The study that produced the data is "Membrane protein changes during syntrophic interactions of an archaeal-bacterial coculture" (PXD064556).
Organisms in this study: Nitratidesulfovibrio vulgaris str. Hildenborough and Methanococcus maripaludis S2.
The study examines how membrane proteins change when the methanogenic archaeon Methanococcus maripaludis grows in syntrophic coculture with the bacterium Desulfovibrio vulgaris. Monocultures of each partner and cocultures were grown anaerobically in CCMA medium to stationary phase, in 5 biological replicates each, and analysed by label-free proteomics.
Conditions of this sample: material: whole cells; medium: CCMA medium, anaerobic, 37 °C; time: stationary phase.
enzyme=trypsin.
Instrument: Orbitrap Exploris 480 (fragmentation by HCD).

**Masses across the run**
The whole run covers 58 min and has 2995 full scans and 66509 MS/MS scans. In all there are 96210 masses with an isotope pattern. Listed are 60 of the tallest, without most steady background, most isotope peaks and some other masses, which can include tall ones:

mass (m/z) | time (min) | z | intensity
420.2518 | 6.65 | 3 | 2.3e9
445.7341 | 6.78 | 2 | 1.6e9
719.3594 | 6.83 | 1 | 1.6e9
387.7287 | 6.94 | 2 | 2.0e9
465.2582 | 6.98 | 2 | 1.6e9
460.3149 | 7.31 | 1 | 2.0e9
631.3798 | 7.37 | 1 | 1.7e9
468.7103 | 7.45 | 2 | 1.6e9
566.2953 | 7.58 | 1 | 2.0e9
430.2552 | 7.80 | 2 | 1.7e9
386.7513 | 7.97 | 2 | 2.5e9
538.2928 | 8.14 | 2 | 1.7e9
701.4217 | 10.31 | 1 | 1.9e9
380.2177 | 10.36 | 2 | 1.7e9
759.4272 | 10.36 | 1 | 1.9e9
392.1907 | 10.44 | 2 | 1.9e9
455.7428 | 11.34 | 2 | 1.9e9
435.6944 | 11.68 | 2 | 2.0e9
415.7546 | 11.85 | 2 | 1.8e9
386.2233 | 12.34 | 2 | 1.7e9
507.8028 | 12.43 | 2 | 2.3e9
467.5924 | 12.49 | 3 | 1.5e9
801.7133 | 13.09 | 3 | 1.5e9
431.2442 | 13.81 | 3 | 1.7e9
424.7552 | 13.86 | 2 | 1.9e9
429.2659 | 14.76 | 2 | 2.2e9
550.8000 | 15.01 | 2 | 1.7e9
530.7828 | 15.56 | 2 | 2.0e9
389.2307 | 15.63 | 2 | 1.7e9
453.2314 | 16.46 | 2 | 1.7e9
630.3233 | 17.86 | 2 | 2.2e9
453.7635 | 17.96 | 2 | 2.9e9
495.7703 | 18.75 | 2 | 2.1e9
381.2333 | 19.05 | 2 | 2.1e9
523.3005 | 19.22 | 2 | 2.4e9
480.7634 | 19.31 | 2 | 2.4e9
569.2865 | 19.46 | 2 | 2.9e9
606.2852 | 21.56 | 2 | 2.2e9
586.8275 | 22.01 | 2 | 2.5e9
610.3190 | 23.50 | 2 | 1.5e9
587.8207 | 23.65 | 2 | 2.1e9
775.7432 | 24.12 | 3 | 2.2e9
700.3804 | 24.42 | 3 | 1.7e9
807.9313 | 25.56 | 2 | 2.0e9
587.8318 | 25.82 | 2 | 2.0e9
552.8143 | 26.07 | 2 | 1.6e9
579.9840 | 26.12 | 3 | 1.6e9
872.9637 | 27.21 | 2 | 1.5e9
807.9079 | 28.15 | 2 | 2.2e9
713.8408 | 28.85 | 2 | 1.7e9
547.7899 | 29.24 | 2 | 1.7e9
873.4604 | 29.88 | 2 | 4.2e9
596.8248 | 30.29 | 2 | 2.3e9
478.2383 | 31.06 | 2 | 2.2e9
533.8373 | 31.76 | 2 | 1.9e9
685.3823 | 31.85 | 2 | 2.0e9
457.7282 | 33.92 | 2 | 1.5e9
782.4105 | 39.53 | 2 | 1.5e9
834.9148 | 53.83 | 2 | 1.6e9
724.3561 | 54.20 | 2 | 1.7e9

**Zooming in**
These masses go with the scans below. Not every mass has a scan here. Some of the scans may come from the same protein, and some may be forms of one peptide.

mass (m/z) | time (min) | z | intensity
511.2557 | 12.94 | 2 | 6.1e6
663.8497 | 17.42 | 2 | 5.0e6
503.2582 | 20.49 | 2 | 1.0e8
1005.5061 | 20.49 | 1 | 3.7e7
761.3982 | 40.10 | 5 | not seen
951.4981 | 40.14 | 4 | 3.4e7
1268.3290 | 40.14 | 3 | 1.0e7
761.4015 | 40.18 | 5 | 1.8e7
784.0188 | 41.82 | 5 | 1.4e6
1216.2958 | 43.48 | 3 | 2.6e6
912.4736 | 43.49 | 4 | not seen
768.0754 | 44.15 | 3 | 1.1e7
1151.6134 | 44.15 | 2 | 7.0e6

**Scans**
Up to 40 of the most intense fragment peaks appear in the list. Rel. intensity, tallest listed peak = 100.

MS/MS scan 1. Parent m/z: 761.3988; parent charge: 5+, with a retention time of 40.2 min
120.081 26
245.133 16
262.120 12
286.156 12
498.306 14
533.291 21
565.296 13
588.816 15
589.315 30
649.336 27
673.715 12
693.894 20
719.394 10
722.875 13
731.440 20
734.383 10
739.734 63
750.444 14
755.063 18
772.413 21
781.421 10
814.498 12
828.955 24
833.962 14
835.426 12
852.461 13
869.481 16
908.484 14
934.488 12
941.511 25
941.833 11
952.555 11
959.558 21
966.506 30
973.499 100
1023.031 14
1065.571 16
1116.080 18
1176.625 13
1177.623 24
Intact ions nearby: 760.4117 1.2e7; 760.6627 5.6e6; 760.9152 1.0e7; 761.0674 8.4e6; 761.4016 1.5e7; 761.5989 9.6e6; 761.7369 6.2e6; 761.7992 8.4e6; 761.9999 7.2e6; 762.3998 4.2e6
Peak labels: [(120.081, "immonium F"), (262.120, "int FN"), (286.156, "int VW"), (498.306, "b(4)"), (533.291, "b(10)++"), (649.336, "y(19)+++"), (722.875, "y(13)-H2O++"), (781.421, "b(7)"), (835.426, "y(7)"), (852.461, "b(8)"), (934.488, "y(8)"), (966.506, "b(9)"), (973.499, "y(19)++"), (1023.031, "y(20)++"), (1065.571, "b(10)"), (1116.080, "y(21)++")]
Top candidate: RLDLPEGANVFNFVWVPGGSKGDGDKIVTLTDTER
Probability: 0.90
Lower-ranked matches: none found
Protein: FG-GAP repeat protein (DVU_3190, Q725K4, Nitratidesulfovibrio vulgaris)

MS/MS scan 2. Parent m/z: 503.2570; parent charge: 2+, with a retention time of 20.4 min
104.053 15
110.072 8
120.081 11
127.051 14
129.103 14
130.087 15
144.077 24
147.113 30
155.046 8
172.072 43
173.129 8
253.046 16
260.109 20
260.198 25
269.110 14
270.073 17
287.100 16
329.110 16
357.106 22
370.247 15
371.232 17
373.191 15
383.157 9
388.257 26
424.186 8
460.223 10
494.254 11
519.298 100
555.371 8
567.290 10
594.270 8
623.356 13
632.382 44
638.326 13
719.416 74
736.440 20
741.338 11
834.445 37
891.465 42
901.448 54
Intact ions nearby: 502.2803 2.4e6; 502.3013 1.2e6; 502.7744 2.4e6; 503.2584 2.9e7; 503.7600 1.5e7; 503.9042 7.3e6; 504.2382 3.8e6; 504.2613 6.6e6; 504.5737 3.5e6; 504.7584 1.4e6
Peak labels: [(104.053, "immonium M"), (129.103, "y(1)-H2O"), (130.087, "y(1)-NH3"), (144.077, "a(2)"), (147.113, "y(1)"), (155.046, "b(2)-NH3"), (172.072, "b(2)"), (260.109, "int MQ"), (260.198, "y(2)"), (270.073, "b(3)-NH3"), (287.100, "b(3)"), (357.106, "b(4)-NH3"), (370.247, "y(3)-H2O"), (371.232, "y(3)-NH3"), (373.191, "int LMQ"), (388.257, "y(3)"), (460.223, "int SLMQ"), (494.254, "prec-H2O++"), (519.298, "y(4)"), (632.382, "y(5)"), (719.416, "y(6)"), (834.445, "y(7)"), (891.465, "y(8)")]
Top candidate: NGDSLMQIK
Probability: 0.99
Lower-ranked matches: none found
Protein: FG-GAP repeat protein (DVU_3190, Q725K4, Nitratidesulfovibrio vulgaris)
Likely co-fragmented peptide: HEQAAGFMAATYGR/3 at m/z 503.90, with y(5) 567.290, b(6) 594.270, y(6) 638.326, b(7) 741.338

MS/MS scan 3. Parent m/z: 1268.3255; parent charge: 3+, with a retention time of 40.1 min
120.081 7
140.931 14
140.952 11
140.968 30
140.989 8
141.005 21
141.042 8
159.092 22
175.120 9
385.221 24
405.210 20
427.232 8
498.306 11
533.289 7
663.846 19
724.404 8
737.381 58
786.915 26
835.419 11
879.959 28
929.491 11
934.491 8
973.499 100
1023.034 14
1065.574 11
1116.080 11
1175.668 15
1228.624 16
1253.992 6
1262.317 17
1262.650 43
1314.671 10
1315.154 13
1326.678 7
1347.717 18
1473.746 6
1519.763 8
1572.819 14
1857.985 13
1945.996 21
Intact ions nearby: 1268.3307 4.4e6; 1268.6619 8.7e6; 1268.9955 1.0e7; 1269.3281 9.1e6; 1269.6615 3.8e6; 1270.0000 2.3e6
Same neutral mass as scan 1, at another charge and at about the same time. Recurring here: scan 1's b(4), b(10), b(10)++, y(7), y(8), y(19)++, y(20)++ and y(21)++.
Peak labels: [(120.081, "immonium F"), (159.092, "immonium W"), (175.120, "y(1)"), (385.221, "b(3)"), (405.210, "y(3)"), (427.232, "int PGGSK"), (498.306, "b(4)"), (533.289, "b(10)++"), (663.846, "b(12)++"), (724.404, "b(6)"), (737.381, "b(13)++"), (786.915, "b(14)++"), (835.419, "y(7)"), (879.959, "b(15)++"), (929.491, "b(16)++"), (934.491, "y(8)"), (973.499, "y(19)++"), (1023.034, "y(20)++"), (1065.574, "b(10)"), (1116.080, "y(21)++"), (1175.668, "y(10)"), (1228.624, "b(23)++"), (1262.317, "prec-H2O+++"), (1262.650, "prec-NH3+++"), (1326.678, "b(12)"), (1347.717, "y(12)"), (1473.746, "b(13)"), (1519.763, "y(14)"), (1572.819, "b(14)"), (1857.985, "b(16)"), (1945.996, "y(19)")]
Top candidate: RLDLPEGANVFNFVWVPGGSKGDGDKIVTLTDTER
Probability: 0.90
Lower-ranked matches: none found
Protein: FG-GAP repeat protein (DVU_3190, Q725K4, Nitratidesulfovibrio vulgaris)

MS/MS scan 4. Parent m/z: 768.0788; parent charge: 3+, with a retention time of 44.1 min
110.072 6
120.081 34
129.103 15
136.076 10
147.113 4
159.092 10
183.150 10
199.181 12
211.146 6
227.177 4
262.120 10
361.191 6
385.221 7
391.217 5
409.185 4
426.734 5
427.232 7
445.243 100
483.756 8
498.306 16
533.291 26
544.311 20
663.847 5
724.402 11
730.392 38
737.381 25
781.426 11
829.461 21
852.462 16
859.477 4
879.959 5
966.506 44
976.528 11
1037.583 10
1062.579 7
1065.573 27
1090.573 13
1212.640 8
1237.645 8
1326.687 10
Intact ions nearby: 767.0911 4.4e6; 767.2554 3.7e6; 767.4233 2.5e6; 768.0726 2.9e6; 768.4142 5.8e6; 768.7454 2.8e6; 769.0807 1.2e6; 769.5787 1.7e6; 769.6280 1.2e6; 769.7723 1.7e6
Against scan 3, this peptide measures about 1500.74 Da lighter. Recurring here: scan 3's b(4), b(6), b(10), b(10)++, b(12), b(12)++, b(13)++ and b(15)++.
Peak labels: [(120.081, "immonium F"), (129.103, "y(1)-H2O"), (147.113, "y(1)"), (159.092, "immonium W"), (183.150, "int LP-CO"), (211.146, "int LP"), (262.120, "int FN"), (361.191, "int NVF"), (385.221, "b(3)"), (391.217, "b(7)++"), (426.734, "b(8)++"), (427.232, "y(5)-H2O"), (445.243, "y(5)"), (483.756, "b(9)++"), (498.306, "b(4)"), (533.291, "b(10)++"), (544.311, "y(6)"), (663.847, "b(12)++"), (724.402, "b(6)"), (730.392, "y(7)"), (737.381, "b(13)++"), (781.426, "b(7)"), (829.461, "y(8)"), (852.462, "b(8)"), (879.959, "b(15)++"), (966.506, "b(9)"), (976.528, "y(9)"), (1037.583, "a(10)"), (1065.573, "b(10)"), (1090.573, "y(10)"), (1212.640, "b(11)"), (1237.645, "y(11)"), (1326.687, "b(12)")]
Top candidate: RLDLPEGANVFNFVWVPGGSK
Probability: 0.99
Lower-ranked matches: none found
Protein: FG-GAP repeat protein (DVU_3190, Q725K4, Nitratidesulfovibrio vulgaris)

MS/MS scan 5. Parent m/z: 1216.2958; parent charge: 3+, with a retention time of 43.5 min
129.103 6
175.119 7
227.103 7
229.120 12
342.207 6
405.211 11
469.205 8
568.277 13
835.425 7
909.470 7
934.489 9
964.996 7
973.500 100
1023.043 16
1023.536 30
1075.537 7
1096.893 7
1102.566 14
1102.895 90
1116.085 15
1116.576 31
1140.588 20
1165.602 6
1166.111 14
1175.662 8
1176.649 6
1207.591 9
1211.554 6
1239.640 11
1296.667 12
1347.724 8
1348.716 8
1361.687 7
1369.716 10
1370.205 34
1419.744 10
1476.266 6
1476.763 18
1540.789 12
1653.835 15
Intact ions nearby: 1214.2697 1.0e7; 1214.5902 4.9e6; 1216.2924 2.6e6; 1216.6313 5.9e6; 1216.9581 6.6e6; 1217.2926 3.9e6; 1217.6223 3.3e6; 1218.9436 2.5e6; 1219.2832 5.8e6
Against scan 3, the neutral mass is about 156.09 Da lighter. Shared peaks include scan 3's y(3), y(7), y(8), y(10), y(12), y(19)++, y(20)++ and y(21)++. Moved by the same mass: scan 3's b(4) to 342.207 (b(3) here), b(10) to 909.470 (b(9) here).
Peak labels: [(175.119, "y(1)"), (229.120, "b(2)"), (342.207, "b(3)"), (405.211, "y(3)"), (469.205, "int PEGAN"), (568.277, "int PEGANV"), (835.425, "y(7)"), (909.470, "b(9)"), (934.489, "y(8)"), (964.996, "y(19)-NH3++"), (973.500, "y(19)++"), (1023.043, "y(20)++"), (1023.536, "y(20)++ iso1"), (1102.566, "y(31)+++"), (1116.085, "y(21)++"), (1165.602, "y(22)++"), (1166.111, "y(22)++ iso1"), (1175.662, "y(10)"), (1347.724, "y(12)"), (1348.716, "y(12) iso1"), (1369.716, "y(25)++"), (1476.266, "y(27)++"), (1476.763, "y(27)++ iso1")]
Top candidate: LDLPEGANVFNFVWVPGGSKGDGDKIVTLTDTER
Probability: 0.90
Lower-ranked matches: none found
Protein: FG-GAP repeat protein (DVU_3190, Q725K4, Nitratidesulfovibrio vulgaris)

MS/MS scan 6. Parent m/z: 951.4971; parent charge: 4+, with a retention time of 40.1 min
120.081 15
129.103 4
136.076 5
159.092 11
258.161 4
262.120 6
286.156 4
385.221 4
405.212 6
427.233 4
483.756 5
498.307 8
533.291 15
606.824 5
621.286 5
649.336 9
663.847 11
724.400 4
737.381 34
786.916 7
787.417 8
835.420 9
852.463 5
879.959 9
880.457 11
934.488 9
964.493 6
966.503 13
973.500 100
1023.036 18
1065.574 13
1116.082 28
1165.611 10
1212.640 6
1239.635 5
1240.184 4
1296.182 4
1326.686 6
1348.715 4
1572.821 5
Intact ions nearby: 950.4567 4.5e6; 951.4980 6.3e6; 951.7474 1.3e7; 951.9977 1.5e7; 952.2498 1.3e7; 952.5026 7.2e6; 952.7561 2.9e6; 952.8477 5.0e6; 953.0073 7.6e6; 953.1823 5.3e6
Same neutral mass as scan 1, at another charge and at about the same time. Shared peaks include scan 1's b(10), b(10)++, y(7), y(8), y(19)++, y(19)+++, y(20)++ and y(21)++.
Peak labels: [(120.081, "immonium F"), (159.092, "immonium W"), (262.120, "int FN"), (286.156, "y(2)-H2O"), (385.221, "b(3)"), (405.212, "y(3)"), (427.233, "int PGGSK"), (483.756, "b(9)++"), (498.307, "b(4)"), (533.291, "b(10)++"), (606.824, "b(11)++"), (621.286, "y(5)"), (649.336, "y(19)+++"), (663.847, "b(12)++"), (724.400, "b(6)"), (737.381, "b(13)++"), (786.916, "b(14)++"), (787.417, "b(14)++ iso1"), (835.420, "y(7)"), (852.463, "b(8)"), (879.959, "b(15)++"), (880.457, "b(15)++ iso1"), (934.488, "y(8)"), (964.493, "y(19)-H2O++"), (966.503, "b(9)"), (973.500, "y(19)++"), (1023.036, "y(20)++"), (1065.574, "b(10)"), (1116.082, "y(21)++"), (1165.611, "y(22)++"), (1212.640, "b(11)"), (1326.686, "b(12)"), (1572.821, "b(14)")]
Top candidate: RLDLPEGANVFNFVWVPGGSKGDGDKIVTLTDTER
Probability: 0.90
Lower-ranked matches: none found
Protein: FG-GAP repeat protein (DVU_3190, Q725K4, Nitratidesulfovibrio vulgaris)

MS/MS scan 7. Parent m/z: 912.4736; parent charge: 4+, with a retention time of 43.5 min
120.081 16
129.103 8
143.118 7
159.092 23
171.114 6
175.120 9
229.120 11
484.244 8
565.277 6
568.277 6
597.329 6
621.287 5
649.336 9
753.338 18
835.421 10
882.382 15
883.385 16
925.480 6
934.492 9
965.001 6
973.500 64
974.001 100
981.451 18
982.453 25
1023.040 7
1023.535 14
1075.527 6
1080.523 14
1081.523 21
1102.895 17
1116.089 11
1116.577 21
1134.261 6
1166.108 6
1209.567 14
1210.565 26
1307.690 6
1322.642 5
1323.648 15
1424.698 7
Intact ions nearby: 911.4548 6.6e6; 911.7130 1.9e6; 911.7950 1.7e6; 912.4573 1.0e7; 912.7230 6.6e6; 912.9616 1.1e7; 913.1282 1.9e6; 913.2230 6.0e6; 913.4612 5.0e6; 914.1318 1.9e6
The same neutral mass as scan 5, in a different charge state and at about the same time. Recurring here: that scan's b(2), y(1), y(7), y(8), y(19)++ and y(20)++.
Peak labels: [(120.081, "immonium F"), (159.092, "immonium W"), (175.120, "y(1)"), (229.120, "b(2)"), (568.277, "int PEGANV"), (621.287, "y(5)"), (649.336, "y(19)+++"), (835.421, "y(7)"), (934.492, "y(8)"), (973.500, "y(19)++"), (974.001, "y(19)++ iso1"), (1023.040, "y(20)++"), (1023.535, "y(20)++ iso1")]
Top candidate: LDLPEGANVFNFVWVPGGSKGDGDKIVTLTDTER
Probability: 0.60
Lower-ranked matches: none found
Protein: FG-GAP repeat protein (DVU_3190, Q725K4, Nitratidesulfovibrio vulgaris), if the peptide is right
Likely co-fragmented peptide: GLETTLEVVEGMQFDR/2 at m/z 912.45, with b(2) 171.114, y(4) 565.277, y(6) 753.338, y(7) 882.382, y(8) 981.451, y(9) 1080.523, y(10) 1209.567, y(11) 1322.642

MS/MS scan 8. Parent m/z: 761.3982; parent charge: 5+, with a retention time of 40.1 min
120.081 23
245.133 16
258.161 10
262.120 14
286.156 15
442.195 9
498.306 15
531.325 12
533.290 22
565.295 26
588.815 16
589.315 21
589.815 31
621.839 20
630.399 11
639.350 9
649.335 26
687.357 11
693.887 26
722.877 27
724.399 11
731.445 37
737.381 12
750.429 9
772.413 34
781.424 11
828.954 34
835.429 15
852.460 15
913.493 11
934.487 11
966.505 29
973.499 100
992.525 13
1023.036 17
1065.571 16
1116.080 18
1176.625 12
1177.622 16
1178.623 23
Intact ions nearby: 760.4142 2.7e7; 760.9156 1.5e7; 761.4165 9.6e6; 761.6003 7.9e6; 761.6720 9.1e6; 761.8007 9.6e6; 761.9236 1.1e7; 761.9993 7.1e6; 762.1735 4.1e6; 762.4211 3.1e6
Same neutral mass as scan 3, in a different charge state and at about the same time. Shared peaks include that scan's b(6), b(10), b(10)++, b(13)++, y(8), y(19)++, y(20)++ and y(21)++.
Peak labels: [(120.081, "immonium F"), (258.161, "int VW-CO"), (262.120, "int FN"), (286.156, "int VW"), (498.306, "b(4)"), (533.290, "b(10)++"), (649.335, "y(19)+++"), (722.877, "y(13)-H2O++"), (724.399, "b(6)"), (737.381, "b(13)++"), (781.424, "b(7)"), (852.460, "b(8)"), (934.487, "y(8)"), (966.505, "b(9)"), (973.499, "y(19)++"), (1023.036, "y(20)++"), (1065.571, "b(10)"), (1116.080, "y(21)++")]
Top candidate: RLDLPEGANVFNFVWVPGGSKGDGDKIVTLTDTER
Probability: 0.90
Lower-ranked matches: none found
Protein: FG-GAP repeat protein (DVU_3190, Q725K4, Nitratidesulfovibrio vulgaris)

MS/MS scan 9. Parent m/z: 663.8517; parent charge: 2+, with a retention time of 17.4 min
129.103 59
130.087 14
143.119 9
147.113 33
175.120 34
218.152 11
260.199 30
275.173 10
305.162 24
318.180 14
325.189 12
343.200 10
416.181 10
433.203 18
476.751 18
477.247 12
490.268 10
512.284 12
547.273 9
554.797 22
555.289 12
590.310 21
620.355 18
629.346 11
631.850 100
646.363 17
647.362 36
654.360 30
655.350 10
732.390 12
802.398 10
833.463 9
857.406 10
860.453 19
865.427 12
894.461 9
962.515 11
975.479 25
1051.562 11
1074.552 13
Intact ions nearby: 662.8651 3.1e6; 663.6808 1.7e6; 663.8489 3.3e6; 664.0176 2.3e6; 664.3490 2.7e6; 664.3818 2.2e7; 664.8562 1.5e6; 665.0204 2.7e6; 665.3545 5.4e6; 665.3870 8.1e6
Peak labels: [(129.103, "y(1)-H2O"), (130.087, "y(1)-NH3"), (147.113, "y(1)"), (218.152, "y(2)"), (631.850, "prec-CH4SO++"), (833.463, "b(7)"), (962.515, "b(8)")]
Top candidate: LFRPGVYEM[+15.9949]AK
Probability: 0.90
Lower-ranked matches: none found
Protein: FG-GAP repeat protein (DVU_3190, Q725K4, Nitratidesulfovibrio vulgaris)

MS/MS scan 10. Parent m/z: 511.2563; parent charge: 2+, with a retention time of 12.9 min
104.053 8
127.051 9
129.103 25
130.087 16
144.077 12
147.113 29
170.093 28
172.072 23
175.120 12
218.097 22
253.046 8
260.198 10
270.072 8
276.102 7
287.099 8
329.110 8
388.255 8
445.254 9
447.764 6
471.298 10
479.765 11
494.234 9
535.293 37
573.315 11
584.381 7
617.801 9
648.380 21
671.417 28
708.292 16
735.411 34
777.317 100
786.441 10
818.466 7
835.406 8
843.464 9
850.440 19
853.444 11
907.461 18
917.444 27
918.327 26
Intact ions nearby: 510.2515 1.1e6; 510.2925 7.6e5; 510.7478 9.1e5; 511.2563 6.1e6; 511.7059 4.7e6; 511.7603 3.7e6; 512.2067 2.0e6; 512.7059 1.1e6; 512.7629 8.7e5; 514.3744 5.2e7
Compared with scan 2, the neutral mass is about 16.00 Da heavier. Shared peaks include that scan's b(2), b(3), y(1), y(2) and y(3). Shifted by that mass: that scan's y(4) to 535.293, y(5) to 648.380, y(6) to 735.411, y(7) to 850.440, y(8) to 907.461.
Peak labels: [(104.053, "immonium M"), (129.103, "y(1)-H2O"), (130.087, "y(1)-NH3"), (144.077, "a(2)"), (147.113, "y(1)"), (172.072, "b(2)"), (260.198, "y(2)"), (270.072, "b(3)-NH3"), (287.099, "b(3)"), (388.255, "y(3)"), (471.298, "y(4)-CH4SO"), (535.293, "y(4)"), (584.381, "y(5)-CH4SO"), (648.380, "y(5)"), (735.411, "y(6)"), (786.441, "y(7)-CH4SO"), (843.464, "y(8)-CH4SO"), (850.440, "y(7)"), (907.461, "y(8)")]
Top candidate: NGDSLM[+15.9949]QIK
Probability: 0.99
Lower-ranked matches: none found
Protein: FG-GAP repeat protein (DVU_3190, Q725K4, Nitratidesulfovibrio vulgaris)

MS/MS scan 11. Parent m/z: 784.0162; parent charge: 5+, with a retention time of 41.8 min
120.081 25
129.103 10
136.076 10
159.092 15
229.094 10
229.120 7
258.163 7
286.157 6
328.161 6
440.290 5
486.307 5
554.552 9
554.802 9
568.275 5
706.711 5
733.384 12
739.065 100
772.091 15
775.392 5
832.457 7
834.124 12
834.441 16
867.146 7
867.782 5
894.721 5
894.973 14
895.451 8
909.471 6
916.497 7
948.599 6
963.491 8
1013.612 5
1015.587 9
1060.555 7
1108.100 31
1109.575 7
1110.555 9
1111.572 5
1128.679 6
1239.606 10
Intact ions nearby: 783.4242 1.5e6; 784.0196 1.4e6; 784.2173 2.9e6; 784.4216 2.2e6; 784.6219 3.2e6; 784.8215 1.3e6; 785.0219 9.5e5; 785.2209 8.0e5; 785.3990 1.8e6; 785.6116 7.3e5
Against scan 5, this peptide measures about 269.18 Da heavier. Shared peaks include that scan's b(2) and b(9). Moved by the same mass, divided by the ion's charge: scan 5's y(19)++ to 1108.100 (y(21)++ here).
Peak labels: [(120.081, "immonium F"), (159.092, "immonium W"), (229.120, "b(2)"), (258.163, "int VW-CO"), (286.157, "int VW"), (568.275, "int PEGANV"), (706.711, "y(20)+++"), (739.065, "y(21)+++"), (772.091, "y(22)+++"), (834.124, "y(23)+++"), (867.146, "y(24)+++"), (894.973, "y(16)++"), (909.471, "b(9)"), (1108.100, "y(21)++")]
Top candidate: LDLPEGANVFNFVWVPGGSKGDGDKIVTLTDTERLR
Probability: 0.60
Lower-ranked matches: none found
Protein: FG-GAP repeat protein (DVU_3190, Q725K4, Nitratidesulfovibrio vulgaris), if the peptide is right

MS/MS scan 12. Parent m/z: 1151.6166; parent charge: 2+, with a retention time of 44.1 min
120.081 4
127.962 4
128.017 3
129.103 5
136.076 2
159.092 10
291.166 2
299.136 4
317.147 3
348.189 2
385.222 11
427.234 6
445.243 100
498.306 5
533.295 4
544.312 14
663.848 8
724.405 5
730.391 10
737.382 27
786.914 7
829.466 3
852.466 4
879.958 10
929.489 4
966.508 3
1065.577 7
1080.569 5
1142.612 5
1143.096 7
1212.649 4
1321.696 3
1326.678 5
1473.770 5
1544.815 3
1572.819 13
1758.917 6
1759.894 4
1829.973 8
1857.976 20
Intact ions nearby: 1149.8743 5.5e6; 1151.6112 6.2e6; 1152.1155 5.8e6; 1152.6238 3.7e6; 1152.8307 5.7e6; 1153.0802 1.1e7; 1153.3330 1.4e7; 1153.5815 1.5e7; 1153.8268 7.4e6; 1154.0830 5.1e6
Same neutral mass as scan 4, in a different charge state and at about the same time. Shared peaks include that scan's b(12), b(12)++, b(13)++, b(15)++, y(5), y(6), y(7) and y(8).
Peak labels: [(120.081, "immonium F"), (129.103, "y(1)-H2O"), (159.092, "immonium W"), (291.166, "y(3)"), (299.136, "int PGGS"), (348.189, "y(4)"), (385.222, "b(3)"), (427.234, "y(5)-H2O"), (445.243, "y(5)"), (498.306, "b(4)"), (533.295, "b(10)++"), (544.312, "y(6)"), (663.848, "b(12)++"), (724.405, "b(6)"), (730.391, "y(7)"), (737.382, "b(13)++"), (786.914, "b(14)++"), (829.466, "y(8)"), (852.466, "b(8)"), (879.958, "b(15)++"), (929.489, "b(16)++"), (966.508, "b(9)"), (1065.577, "b(10)"), (1142.612, "prec-H2O++"), (1143.096, "prec-NH3++"), (1212.649, "b(11)"), (1326.678, "b(12)"), (1473.770, "b(13)"), (1572.819, "b(14)"), (1758.917, "b(15)"), (1829.973, "a(16)"), (1857.976, "b(16)")]
Top candidate: RLDLPEGANVFNFVWVPGGSK
Probability: 0.99
Lower-ranked matches: none found
Protein: FG-GAP repeat protein (DVU_3190, Q725K4, Nitratidesulfovibrio vulgaris)

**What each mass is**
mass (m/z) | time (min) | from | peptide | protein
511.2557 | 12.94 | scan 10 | NGDSLM[+15.9949]QIK | FG-GAP repeat protein (Q725K4)
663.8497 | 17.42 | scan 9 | LFRPGVYEM[+15.9949]AK | FG-GAP repeat protein (Q725K4)
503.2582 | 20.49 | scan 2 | NGDSLMQIK | FG-GAP repeat protein (Q725K4)
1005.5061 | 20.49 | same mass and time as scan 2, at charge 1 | NGDSLMQIK | FG-GAP repeat protein (Q725K4)
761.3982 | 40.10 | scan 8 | RLDLPEGANVFNFVWVPGGSKGDGDKIVTLTDTER | FG-GAP repeat protein (Q725K4)
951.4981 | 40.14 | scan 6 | RLDLPEGANVFNFVWVPGGSKGDGDKIVTLTDTER | FG-GAP repeat protein (Q725K4)
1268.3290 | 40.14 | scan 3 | RLDLPEGANVFNFVWVPGGSKGDGDKIVTLTDTER | FG-GAP repeat protein (Q725K4)
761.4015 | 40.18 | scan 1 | RLDLPEGANVFNFVWVPGGSKGDGDKIVTLTDTER | FG-GAP repeat protein (Q725K4)
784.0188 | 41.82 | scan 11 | LDLPEGANVFNFVWVPGGSKGDGDKIVTLTDTERLR (uncertain) | FG-GAP repeat protein (Q725K4), if the peptide is right
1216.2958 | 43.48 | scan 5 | LDLPEGANVFNFVWVPGGSKGDGDKIVTLTDTER | FG-GAP repeat protein (Q725K4)
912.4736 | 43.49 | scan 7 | LDLPEGANVFNFVWVPGGSKGDGDKIVTLTDTER (uncertain) | FG-GAP repeat protein (Q725K4), if the peptide is right
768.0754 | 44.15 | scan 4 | RLDLPEGANVFNFVWVPGGSK | FG-GAP repeat protein (Q725K4)
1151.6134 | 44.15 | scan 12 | RLDLPEGANVFNFVWVPGGSK | FG-GAP repeat protein (Q725K4)

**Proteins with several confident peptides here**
- Scans 1, 2, 3, 4, 5, 6, 8, 9, 10 and 12: 5 peptides of FG-GAP repeat protein (DVU_3190, Q725K4, Nitratidesulfovibrio vulgaris). These scans cover residues 331-385 of its 555 residues. Scans 7 and 11 may belong here too.